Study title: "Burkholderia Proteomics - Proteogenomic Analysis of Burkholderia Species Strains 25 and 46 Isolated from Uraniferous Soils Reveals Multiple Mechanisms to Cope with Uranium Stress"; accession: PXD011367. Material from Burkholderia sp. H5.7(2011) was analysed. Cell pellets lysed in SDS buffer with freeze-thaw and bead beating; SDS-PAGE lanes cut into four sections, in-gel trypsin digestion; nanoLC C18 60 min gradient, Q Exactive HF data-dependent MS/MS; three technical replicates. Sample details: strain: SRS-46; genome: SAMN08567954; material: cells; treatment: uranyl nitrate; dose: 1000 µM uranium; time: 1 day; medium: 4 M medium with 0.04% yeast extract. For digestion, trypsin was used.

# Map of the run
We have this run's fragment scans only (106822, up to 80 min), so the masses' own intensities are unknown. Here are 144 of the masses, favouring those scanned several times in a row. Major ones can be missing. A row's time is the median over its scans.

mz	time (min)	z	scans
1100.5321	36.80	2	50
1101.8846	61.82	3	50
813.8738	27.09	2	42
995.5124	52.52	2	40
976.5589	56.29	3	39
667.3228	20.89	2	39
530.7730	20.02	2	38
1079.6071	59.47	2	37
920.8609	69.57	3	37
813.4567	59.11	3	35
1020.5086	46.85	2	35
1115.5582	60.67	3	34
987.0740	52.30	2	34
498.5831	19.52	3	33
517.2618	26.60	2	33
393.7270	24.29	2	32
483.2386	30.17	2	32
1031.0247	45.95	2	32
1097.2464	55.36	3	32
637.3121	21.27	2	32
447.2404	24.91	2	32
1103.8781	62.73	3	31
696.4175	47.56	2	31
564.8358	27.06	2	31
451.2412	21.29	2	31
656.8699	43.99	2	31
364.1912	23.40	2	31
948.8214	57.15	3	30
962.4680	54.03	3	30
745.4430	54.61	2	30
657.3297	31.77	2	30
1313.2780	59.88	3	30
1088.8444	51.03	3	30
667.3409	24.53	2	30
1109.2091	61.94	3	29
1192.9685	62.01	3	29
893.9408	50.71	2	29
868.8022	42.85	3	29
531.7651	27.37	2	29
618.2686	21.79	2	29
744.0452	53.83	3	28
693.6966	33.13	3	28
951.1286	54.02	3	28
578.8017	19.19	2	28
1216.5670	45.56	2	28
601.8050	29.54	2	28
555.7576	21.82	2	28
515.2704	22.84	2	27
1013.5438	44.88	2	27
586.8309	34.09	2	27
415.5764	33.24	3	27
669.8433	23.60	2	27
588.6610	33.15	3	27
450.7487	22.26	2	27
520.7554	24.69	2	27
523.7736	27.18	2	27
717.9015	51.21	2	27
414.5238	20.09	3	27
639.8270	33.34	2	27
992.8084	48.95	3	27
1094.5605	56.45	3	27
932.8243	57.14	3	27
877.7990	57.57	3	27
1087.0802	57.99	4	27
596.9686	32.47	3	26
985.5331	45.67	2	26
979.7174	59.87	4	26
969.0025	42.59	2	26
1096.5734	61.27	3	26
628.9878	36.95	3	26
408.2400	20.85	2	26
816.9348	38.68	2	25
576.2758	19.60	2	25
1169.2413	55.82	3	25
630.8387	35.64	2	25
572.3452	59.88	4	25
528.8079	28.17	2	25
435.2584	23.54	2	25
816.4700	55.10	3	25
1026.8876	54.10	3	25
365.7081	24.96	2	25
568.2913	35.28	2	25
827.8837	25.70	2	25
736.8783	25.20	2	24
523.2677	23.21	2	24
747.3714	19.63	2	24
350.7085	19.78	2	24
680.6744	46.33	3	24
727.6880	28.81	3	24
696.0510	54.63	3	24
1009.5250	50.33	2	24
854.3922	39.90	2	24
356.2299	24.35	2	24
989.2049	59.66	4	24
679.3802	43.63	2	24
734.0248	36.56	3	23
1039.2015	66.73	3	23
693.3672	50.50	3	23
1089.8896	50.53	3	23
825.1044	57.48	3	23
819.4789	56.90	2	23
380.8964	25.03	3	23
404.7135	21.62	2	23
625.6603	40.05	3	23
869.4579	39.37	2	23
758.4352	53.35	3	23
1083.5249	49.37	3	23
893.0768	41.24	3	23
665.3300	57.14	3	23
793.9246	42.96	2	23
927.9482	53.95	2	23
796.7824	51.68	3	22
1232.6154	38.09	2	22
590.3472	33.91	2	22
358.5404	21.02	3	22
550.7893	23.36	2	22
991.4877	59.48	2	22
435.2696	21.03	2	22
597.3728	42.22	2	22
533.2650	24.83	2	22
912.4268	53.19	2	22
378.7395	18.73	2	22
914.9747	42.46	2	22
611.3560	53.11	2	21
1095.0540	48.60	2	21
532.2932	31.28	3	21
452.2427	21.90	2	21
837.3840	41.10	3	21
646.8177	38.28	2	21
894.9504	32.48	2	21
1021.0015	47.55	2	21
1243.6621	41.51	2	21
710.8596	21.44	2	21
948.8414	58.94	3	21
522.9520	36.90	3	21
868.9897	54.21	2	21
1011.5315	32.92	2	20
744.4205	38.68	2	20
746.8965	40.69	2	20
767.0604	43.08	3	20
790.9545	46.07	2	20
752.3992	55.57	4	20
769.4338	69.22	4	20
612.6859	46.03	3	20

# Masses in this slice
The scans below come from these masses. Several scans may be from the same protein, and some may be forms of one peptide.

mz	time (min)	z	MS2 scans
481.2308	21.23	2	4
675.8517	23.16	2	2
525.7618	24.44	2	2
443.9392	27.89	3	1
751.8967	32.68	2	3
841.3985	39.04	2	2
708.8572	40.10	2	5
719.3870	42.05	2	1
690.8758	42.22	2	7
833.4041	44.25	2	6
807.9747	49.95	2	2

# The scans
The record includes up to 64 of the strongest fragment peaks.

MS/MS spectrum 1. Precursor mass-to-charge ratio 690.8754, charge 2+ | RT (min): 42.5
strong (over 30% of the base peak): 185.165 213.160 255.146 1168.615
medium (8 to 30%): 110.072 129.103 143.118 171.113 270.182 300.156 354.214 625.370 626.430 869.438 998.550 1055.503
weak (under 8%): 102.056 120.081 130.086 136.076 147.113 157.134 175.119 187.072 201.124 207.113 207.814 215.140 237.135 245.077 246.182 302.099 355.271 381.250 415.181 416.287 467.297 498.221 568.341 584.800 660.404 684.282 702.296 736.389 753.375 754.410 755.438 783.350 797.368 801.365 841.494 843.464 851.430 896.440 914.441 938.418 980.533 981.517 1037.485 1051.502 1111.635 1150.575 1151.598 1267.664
What it could be: {"IVLGEDEGTLVHV": "99%"}
Protein: Uridylate kinase (pyrH, A0A081V189, Burkholderia cepacia)
Interpreted peaks: 255.146 -> y2 +HV, 354.214 -> y3 +V, 467.297 -> y4 +L, 568.341 -> y5 +T, 625.370 -> y6 +G, 754.410 -> y7 +E, 869.438 -> y8 +D, 1055.503 -> y10 +GE, 584.800 -> y11++ +L, 1267.664 -> y12 +V, 213.160 -> b2 +IV, 914.441 -> b9, 237.135 -> y2-H2O, 851.430 -> y8-H2O, 1037.485 -> y10-H2O, 1150.575 -> y11-H2O, 896.440 -> b9-H2O, 185.165 -> a2, 143.118 -> int. LG-CO, 171.113 -> int. LG, 187.072 -> int. GE, 215.140 -> int. TL, 245.077 -> int. ED, 300.156 -> int. LGE, 302.099 -> int. GED, 415.181 -> int. LGED, 102.056 -> imm E, 110.072 -> imm H
Probable second peptide in the scan: LVGLENEPLGIVK [z=2] - 147.113 -> y1, 246.182 -> y2, 270.182 -> b3, 416.287 -> y4, 998.550 -> y9, 1111.635 -> y10

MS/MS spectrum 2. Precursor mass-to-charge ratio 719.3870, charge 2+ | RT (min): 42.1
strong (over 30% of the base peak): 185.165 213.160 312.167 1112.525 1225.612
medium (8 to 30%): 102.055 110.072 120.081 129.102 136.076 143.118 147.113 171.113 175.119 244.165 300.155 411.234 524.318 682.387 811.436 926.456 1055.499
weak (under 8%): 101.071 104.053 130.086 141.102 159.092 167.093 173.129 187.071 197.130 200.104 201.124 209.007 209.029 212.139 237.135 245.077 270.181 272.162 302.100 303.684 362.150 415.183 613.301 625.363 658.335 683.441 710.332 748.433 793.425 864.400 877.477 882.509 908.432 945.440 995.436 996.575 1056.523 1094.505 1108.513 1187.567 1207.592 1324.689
Against scan 1, the neutral mass is about 57.02 Da heavier. The peaks in common include scan 1's b2. Moved by the same mass: scan 1's y2 to 312.167, y3 to 411.234, y4 to 524.318, y5 to 625.363, y6 to 682.387.
What it could be: {"IVLGEDEGTLVH[+57.0215]V": "75%"}
Protein: Uridylate kinase (pyrH, A0A081V189, Burkholderia cepacia), if the peptide is right
Interpreted peaks: 312.167 -> y2 +H[+57.0215]V, 411.234 -> y3 +V, 524.318 -> y4 +L, 625.363 -> y5 +T, 682.387 -> y6 +G, 811.436 -> y7 +E, 926.456 -> y8 +D, 1055.499 -> y9 +E, 1112.525 -> y10 +G, 1225.612 -> y11 +L, 613.301 -> y11++, 1324.689 -> y12 +V, 213.160 -> b2 +IV, 793.425 -> y7-H2O, 908.432 -> y8-H2O, 1094.505 -> y10-H2O, 1207.592 -> y11-H2O, 185.165 -> a2, 143.118 -> int. LG-CO, 171.113 -> int. LG, 187.071 -> int. GE, 245.077 -> int. ED, 270.181 -> int. VLG, 272.162 -> int. GTL, 300.155 -> int. LGE, 302.100 -> int. GED, 415.183 -> int. LGED, 102.055 -> imm E, 110.072 -> imm H

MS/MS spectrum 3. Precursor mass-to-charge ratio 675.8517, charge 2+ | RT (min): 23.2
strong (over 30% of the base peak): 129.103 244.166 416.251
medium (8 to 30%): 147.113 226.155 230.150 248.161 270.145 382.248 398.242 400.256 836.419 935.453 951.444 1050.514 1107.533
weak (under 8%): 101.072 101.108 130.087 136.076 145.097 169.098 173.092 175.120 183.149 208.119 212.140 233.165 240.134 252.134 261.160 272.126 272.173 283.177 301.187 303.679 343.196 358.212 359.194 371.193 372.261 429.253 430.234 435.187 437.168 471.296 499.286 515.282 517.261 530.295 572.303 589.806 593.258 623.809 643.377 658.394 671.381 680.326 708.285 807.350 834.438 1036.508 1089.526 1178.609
What it could be: {"ATKVDGVYSADPK": "99%"}
Protein: Uridylate kinase (pyrH, A0A081V189, Burkholderia cepacia)
Interpreted peaks: 147.113 -> y1 +K, 244.166 -> y2 +P, 359.194 -> y3 +D, 430.234 -> y4 +A, 517.261 -> y5 +S, 680.326 -> y6 +Y, 836.419 -> y8 +GV, 951.444 -> y9 +D, 1050.514 -> y10 +V, 1178.609 -> y11 +K, 589.806 -> y11++, 173.092 -> b2 +AT, 301.187 -> b3 +K, 400.256 -> b4 +V, 515.282 -> b5 +D, 572.303 -> b6 +G, 834.438 -> b8 +VY, 1107.533 -> b11 +SAD, 129.103 -> y1-H2O, 130.087 -> y1-NH3, 226.155 -> y2-H2O, 283.177 -> b3-H2O, 382.248 -> b4-H2O, 1089.526 -> b11-H2O, 145.097 -> a2, 372.261 -> a4, 212.140 -> int. TK-H2O, 230.150 -> int. TK, 272.126 -> int. VDG, 343.196 -> int. KVD, 371.193 -> int. VDGV, 435.187 -> int. DGVY, 437.168 -> int. YSAD, 101.108 -> imm K, 136.076 -> imm Y

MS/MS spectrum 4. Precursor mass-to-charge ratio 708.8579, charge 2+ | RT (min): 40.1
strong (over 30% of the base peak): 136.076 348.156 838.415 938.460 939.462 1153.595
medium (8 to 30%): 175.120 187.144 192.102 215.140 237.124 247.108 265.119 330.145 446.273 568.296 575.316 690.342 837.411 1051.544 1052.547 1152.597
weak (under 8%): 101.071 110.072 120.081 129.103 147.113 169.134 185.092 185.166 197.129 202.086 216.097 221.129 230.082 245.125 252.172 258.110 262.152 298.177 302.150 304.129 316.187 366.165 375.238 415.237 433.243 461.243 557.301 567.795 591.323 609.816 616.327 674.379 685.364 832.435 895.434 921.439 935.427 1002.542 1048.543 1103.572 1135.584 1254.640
What it could be: {"YTTITFDEAISR": "99%"}
Protein: Uridylate kinase (pyrH, A0A081V189, Burkholderia cepacia)
Interpreted peaks: 175.120 -> y1 +R, 262.152 -> y2 +S, 375.238 -> y3 +I, 446.273 -> y4 +A, 575.316 -> y5 +E, 690.342 -> y6 +D, 837.411 -> y7 +F, 938.460 -> y8 +T, 1051.544 -> y9 +I, 1152.597 -> y10 +T, 265.119 -> b2 +YT, 366.165 -> b3 +T, 245.125 -> y2-NH3, 557.301 -> y5-H2O, 921.439 -> y8-NH3, 567.795 -> y10-H2O++, 247.108 -> b2-H2O, 348.156 -> b3-H2O, 461.243 -> b4-H2O, 237.124 -> a2, 187.144 -> int. TI-CO, 197.129 -> int. TI-H2O, 215.140 -> int. TI, 298.177 -> int. TTI-H2O, 316.187 -> int. TTI, 120.081 -> imm F, 136.076 -> imm Y

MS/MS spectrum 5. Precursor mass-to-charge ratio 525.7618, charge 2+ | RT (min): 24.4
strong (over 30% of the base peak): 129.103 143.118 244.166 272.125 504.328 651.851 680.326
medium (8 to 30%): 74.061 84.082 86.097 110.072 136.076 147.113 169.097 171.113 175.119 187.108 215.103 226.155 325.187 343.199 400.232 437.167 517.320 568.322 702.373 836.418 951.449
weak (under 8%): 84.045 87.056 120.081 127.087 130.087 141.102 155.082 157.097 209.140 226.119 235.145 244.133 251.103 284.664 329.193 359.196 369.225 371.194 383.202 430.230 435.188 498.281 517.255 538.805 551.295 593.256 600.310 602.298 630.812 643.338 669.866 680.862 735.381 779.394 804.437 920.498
Against scan 3, this peptide measures about 300.18 Da lighter. The peaks in common include scan 3's y1, y2, y3, y4, y6, y8 and y9. Shifted by that mass: scan 3's b5 to 215.103 (b2 here), b6 to 272.125 (b3 here).
What it could be: {"VDGVYSADPK": "99%"}
Protein: Uridylate kinase (pyrH, A0A081V189, Burkholderia cepacia)
Interpreted peaks: 147.113 -> y1 +K, 244.166 -> y2 +P, 359.196 -> y3 +D, 430.230 -> y4 +A, 680.326 -> y6 +YS, 779.394 -> y7 +V, 836.418 -> y8 +G, 951.449 -> y9 +D, 215.103 -> b2 +VD, 272.125 -> b3 +G, 371.194 -> b4 +V, 129.103 -> y1-H2O, 130.087 -> y1-NH3, 226.155 -> y2-H2O, 187.108 -> a2, 343.199 -> a4, 435.188 -> int. DGVY, 437.167 -> int. YSAD, 84.082 -> imm K-NH3, 136.076 -> imm Y

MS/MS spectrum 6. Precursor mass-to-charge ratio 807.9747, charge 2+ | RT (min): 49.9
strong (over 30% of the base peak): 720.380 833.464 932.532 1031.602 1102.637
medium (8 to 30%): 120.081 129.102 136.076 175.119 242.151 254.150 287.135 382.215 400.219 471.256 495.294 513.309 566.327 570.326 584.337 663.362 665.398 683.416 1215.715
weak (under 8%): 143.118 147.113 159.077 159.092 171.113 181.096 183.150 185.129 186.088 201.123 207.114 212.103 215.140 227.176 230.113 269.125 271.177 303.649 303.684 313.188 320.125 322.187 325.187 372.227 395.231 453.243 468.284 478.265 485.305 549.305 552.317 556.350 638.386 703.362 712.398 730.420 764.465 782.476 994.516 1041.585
What it could be: {"LGTQLAVVIGGGNIFR": "99%"}
Protein: Uridylate kinase (pyrH, A0A081V189, Burkholderia cepacia)
Interpreted peaks: 175.119 -> y1 +R, 322.187 -> y2 +F, 663.362 -> y6, 720.380 -> y7 +G, 833.464 -> y8 +I, 932.532 -> y9 +V, 1031.602 -> y10 +V, 1102.637 -> y11 +A, 1215.715 -> y12 +L, 171.113 -> b2 +LG, 400.219 -> b4 +TQ, 513.309 -> b5 +L, 584.337 -> b6 +A, 683.416 -> b7 +V, 782.476 -> b8 +V, 254.150 -> b3-H2O, 495.294 -> b5-H2O, 566.327 -> b6-H2O, 665.398 -> b7-H2O, 764.465 -> b8-H2O, 143.118 -> a2, 372.227 -> a4, 485.305 -> a5, 556.350 -> a6, 159.077 -> int. GT, 185.129 -> int. LA, 212.103 -> int. TQ-H2O, 230.113 -> int. TQ, 242.151 -> int. QL, 269.125 -> int. GTQ-H2O, 287.135 -> int. GTQ, 313.188 -> int. QLA, 120.081 -> imm F

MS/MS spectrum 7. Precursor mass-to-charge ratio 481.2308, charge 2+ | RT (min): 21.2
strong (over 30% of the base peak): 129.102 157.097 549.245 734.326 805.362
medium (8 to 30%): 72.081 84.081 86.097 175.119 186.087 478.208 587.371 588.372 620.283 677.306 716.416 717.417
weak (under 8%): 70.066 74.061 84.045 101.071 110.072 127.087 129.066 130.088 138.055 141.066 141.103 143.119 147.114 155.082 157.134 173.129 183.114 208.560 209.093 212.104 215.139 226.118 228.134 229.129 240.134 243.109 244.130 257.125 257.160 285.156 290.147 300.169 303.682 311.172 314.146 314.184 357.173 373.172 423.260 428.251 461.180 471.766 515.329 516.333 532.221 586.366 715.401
What it could be: {"GVAGGAAGMDR": "99%"}
Protein: Uridylate kinase (pyrH, A0A081V189, Burkholderia cepacia)
Interpreted peaks: 175.119 -> y1 +R, 290.147 -> y2 +D, 478.208 -> y4 +GM, 549.245 -> y5 +A, 620.283 -> y6 +A, 677.306 -> y7 +G, 734.326 -> y8 +G, 805.362 -> y9 +A, 157.097 -> b2 +GV, 228.134 -> b3 +A, 285.156 -> b4 +G, 461.180 -> y4-NH3, 532.221 -> y5-NH3, 129.102 -> a2, 257.160 -> a4, 101.071 -> int. AG-CO, 129.066 -> int. AG, 186.087 -> int. AGG, 257.125 -> int. AGGA, 72.081 -> imm V

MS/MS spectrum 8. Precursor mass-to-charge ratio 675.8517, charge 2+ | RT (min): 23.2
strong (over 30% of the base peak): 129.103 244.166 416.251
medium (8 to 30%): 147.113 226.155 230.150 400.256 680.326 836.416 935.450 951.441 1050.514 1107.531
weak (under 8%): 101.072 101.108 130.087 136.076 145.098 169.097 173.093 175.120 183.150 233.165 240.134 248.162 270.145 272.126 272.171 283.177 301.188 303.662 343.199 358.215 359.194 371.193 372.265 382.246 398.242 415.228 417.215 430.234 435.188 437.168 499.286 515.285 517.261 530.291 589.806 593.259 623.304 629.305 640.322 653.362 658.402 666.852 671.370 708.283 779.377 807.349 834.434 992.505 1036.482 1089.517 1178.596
Same precursor as scan 3 and at about the same time. Shared peaks include that scan's y4, y5, y6, y8, y9, y10, y11 and y11++.
What it could be: {"ATKVDGVYSADPK": "99%"}
Protein: Uridylate kinase (pyrH, A0A081V189, Burkholderia cepacia)
Interpreted peaks: 147.113 -> y1 +K, 244.166 -> y2 +P, 359.194 -> y3 +D, 430.234 -> y4 +A, 517.261 -> y5 +S, 680.326 -> y6 +Y, 836.416 -> y8 +GV, 951.441 -> y9 +D, 1050.514 -> y10 +V, 1178.596 -> y11 +K, 589.806 -> y11++, 173.093 -> b2 +AT, 301.188 -> b3 +K, 400.256 -> b4 +V, 515.285 -> b5 +D, 671.370 -> b7 +GV, 834.434 -> b8 +Y, 992.505 -> b10 +SA, 1107.531 -> b11 +D, 129.103 -> y1-H2O, 130.087 -> y1-NH3, 226.155 -> y2-H2O, 283.177 -> b3-H2O, 382.246 -> b4-H2O, 653.362 -> b7-H2O, 1089.517 -> b11-H2O, 145.098 -> a2, 666.852 -> precursor-H2O++, 230.150 -> int. TK, 272.126 -> int. VDG, 343.199 -> int. KVD, 371.193 -> int. VDGV, 435.188 -> int. DGVY, 437.168 -> int. YSAD, 101.108 -> imm K, 136.076 -> imm Y

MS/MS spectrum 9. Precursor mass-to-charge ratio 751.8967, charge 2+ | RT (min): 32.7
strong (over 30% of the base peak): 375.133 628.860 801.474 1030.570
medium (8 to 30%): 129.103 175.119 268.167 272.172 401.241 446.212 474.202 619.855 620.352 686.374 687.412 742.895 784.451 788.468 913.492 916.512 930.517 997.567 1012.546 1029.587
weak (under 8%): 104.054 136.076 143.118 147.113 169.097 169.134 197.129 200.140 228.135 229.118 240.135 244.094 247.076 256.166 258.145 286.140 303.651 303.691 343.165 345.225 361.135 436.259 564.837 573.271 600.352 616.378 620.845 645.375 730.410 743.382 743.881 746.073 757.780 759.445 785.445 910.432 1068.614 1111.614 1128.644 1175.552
What it could be: {"MDQVVEPYIRPR": "99%"}
Protein: Uridylate kinase (pyrH, A0A081V189, Burkholderia cepacia)
Interpreted peaks: 175.119 -> y1 +R, 272.172 -> y2 +P, 801.474 -> y6, 401.241 -> y6++, 930.517 -> y7 +E, 1029.587 -> y8 +V, 1128.644 -> y9 +V, 628.860 -> y10++ +Q, 686.374 -> y11++ +D, 247.076 -> b2 +MD, 375.133 -> b3 +Q, 474.202 -> b4 +V, 573.271 -> b5 +V, 784.451 -> y6-NH3, 913.492 -> y7-NH3, 619.855 -> y10-H2O++, 620.352 -> y10-NH3++, 742.895 -> precursor-H2O++, 743.382 -> precursor-NH3++, 200.140 -> int. QV-CO, 228.135 -> int. QV, 229.118 -> int. VE, 244.094 -> int. DQ, 104.054 -> imm M, 136.076 -> imm Y, 743.881 -> precursor-NH3++ M+1

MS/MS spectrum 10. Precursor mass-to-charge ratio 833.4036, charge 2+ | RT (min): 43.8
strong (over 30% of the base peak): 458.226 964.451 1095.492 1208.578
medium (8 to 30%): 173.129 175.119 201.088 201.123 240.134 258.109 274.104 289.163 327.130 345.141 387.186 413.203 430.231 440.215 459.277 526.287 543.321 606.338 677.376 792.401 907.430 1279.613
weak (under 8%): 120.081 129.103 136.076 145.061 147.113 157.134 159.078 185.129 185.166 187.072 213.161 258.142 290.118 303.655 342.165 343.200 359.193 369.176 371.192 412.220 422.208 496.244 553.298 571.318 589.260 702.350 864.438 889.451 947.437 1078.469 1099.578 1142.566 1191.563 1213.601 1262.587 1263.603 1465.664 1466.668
What it could be: {"LSGEALMGDDAFGINR": "99%"}
Protein: Uridylate kinase (pyrH, A0A081V189, Burkholderia cepacia)
Interpreted peaks: 175.119 -> y1 +R, 289.163 -> y2 +N, 606.338 -> y5 +FGI, 677.376 -> y6 +A, 792.401 -> y7 +D, 907.430 -> y8 +D, 964.451 -> y9 +G, 1095.492 -> y10 +M, 1208.578 -> y11 +L, 1279.613 -> y12 +A, 201.123 -> b2 +LS, 258.142 -> b3 +G, 387.186 -> b4 +E, 458.226 -> b5 +A, 702.350 -> b7 +LM, 1078.469 -> y10-NH3, 1262.587 -> y12-NH3, 240.134 -> b3-H2O, 369.176 -> b4-H2O, 440.215 -> b5-H2O, 553.298 -> b6-H2O, 173.129 -> a2, 359.193 -> a4, 430.231 -> a5, 145.061 -> int. SG, 157.134 -> int. AL-CO, 159.078 -> int. GE-CO, 185.129 -> int. AL, 187.072 -> int. GE, 201.088 -> int. EA, 258.109 -> int. GEA, 274.104 -> int. SGE, 345.141 -> int. SGEA, 371.192 -> int. GEAL, 120.081 -> imm F

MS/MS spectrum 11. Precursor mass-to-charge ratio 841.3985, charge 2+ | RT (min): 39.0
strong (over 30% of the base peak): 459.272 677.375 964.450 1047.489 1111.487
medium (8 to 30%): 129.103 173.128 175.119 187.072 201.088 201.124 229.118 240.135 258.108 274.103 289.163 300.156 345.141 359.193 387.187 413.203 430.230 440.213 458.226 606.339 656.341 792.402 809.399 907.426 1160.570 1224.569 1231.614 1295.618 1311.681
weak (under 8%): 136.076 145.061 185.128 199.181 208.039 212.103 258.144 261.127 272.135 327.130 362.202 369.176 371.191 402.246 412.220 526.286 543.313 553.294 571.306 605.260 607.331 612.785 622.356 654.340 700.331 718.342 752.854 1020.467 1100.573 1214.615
Compared with scan 10, this peptide measures about 15.99 Da heavier. The peaks in common include scan 10's b5, y1, y2, y5, y6, y7, y8 and y9. Moved by the same mass: that scan's b7 to 718.342, y10 to 1111.487, y11 to 1224.569, y12 to 1295.618.
What it could be: {"LSGEALM[+15.9949]GDDAFGINR": "99%"}
Protein: Uridylate kinase (pyrH, A0A081V189, Burkholderia cepacia)
Interpreted peaks: 175.119 -> y1 +R, 289.163 -> y2 +N, 402.246 -> y3 +I, 459.272 -> y4 +G, 606.339 -> y5 +F, 677.375 -> y6 +A, 792.402 -> y7 +D, 907.426 -> y8 +D, 964.450 -> y9 +G, 1111.487 -> y10 +M[+15.9949], 1224.569 -> y11 +L, 612.785 -> y11++, 1295.618 -> y12 +A, 201.124 -> b2 +LS, 258.144 -> b3 +G, 387.187 -> b4 +E, 458.226 -> b5 +A, 571.306 -> b6 +L, 718.342 -> b7 +M[+15.9949], 272.135 -> y2-NH3, 1047.489 -> y10-CH4SO, 1160.570 -> y11-CH4SO, 1231.614 -> y12-CH4SO, 240.135 -> b3-H2O, 369.176 -> b4-H2O, 440.213 -> b5-H2O, 553.294 -> b6-H2O, 700.331 -> b7-H2O, 173.128 -> a2, 359.193 -> a4, 430.230 -> a5, 543.313 -> a6, 809.399 -> precursor-CH4SO++, 145.061 -> int. SG, 185.128 -> int. AL, 187.072 -> int. GE, 201.088 -> int. EA, 258.108 -> int. GEA, 261.127 -> int. LM[+15.9949], 274.103 -> int. SGE, 345.141 -> int. SGEA
Probable second peptide in the scan: LDAAPNGGTYVFISQK [z=2] - 229.118 -> b2, 300.156 -> b3, 362.202 -> y3, 371.191 -> b4, 622.356 -> y5

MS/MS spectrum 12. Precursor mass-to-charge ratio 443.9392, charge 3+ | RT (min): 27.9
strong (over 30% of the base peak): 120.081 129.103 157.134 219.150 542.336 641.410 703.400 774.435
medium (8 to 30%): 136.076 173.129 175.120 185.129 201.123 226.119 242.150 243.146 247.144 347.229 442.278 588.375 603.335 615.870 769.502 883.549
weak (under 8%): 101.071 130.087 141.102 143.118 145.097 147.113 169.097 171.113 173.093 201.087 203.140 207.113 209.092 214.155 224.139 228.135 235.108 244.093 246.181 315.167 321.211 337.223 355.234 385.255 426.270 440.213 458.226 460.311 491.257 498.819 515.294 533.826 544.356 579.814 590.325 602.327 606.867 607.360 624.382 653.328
What it could be: {"VFSINKPGALKR": "99%"}
Protein: Uridylate kinase (pyrH, A0A081V189, Burkholderia cepacia)
Interpreted peaks: 175.120 -> y1 +R, 544.356 -> y5, 641.410 -> y6 +P, 321.211 -> y6++, 769.502 -> y7 +K, 385.255 -> y7++, 883.549 -> y8 +N, 442.278 -> y8++, 498.819 -> y9++ +I, 542.336 -> y10++ +S, 615.870 -> y11++ +F, 247.144 -> b2 +VF, 624.382 -> y6-NH3, 533.826 -> y10-NH3++, 606.867 -> y11-H2O++, 607.360 -> y11-NH3++, 219.150 -> a2, 173.129 -> int. SI-CO, 201.123 -> int. SI, 207.113 -> int. FS-CO, 226.119 -> int. PGA, 228.135 -> int. IN, 235.108 -> int. FS, 242.150 -> int. GAL, 243.146 -> int. NK, 315.167 -> int. SIN, 120.081 -> imm F
Probable second peptide in the scan: LADGAITVK [z=2] - 147.113 -> y1, 185.129 -> b2, 246.181 -> y2, 347.229 -> y3, 460.311 -> y4, 588.375 -> y6, 703.400 -> y7, 774.435 -> y8

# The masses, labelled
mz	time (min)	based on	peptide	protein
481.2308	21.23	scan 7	GVAGGAAGMDR	pyrH
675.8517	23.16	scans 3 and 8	ATKVDGVYSADPK	pyrH
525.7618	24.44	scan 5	VDGVYSADPK	pyrH
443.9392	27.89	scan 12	VFSINKPGALKR	pyrH
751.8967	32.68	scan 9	MDQVVEPYIRPR	pyrH
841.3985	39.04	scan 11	LSGEALM[+15.9949]GDDAFGINR	pyrH
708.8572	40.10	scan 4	YTTITFDEAISR	pyrH
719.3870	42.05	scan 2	IVLGEDEGTLVH[+57.0215]V (uncertain)	pyrH, if the peptide is right
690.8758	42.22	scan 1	IVLGEDEGTLVHV	pyrH
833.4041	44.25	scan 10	LSGEALMGDDAFGINR	pyrH
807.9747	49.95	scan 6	LGTQLAVVIGGGNIFR	pyrH

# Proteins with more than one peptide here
- Scans 1, 3, 4, 5, 6, 7, 8, 9, 10, 11 and 12: 9 peptides of Uridylate kinase (pyrH, A0A081V189, Burkholderia cepacia). These scans cover residues 12-27, 43-69, 106-117, 160-172, 180-191 and 213-237 of its 237 residues. Scan 2 may belong here too.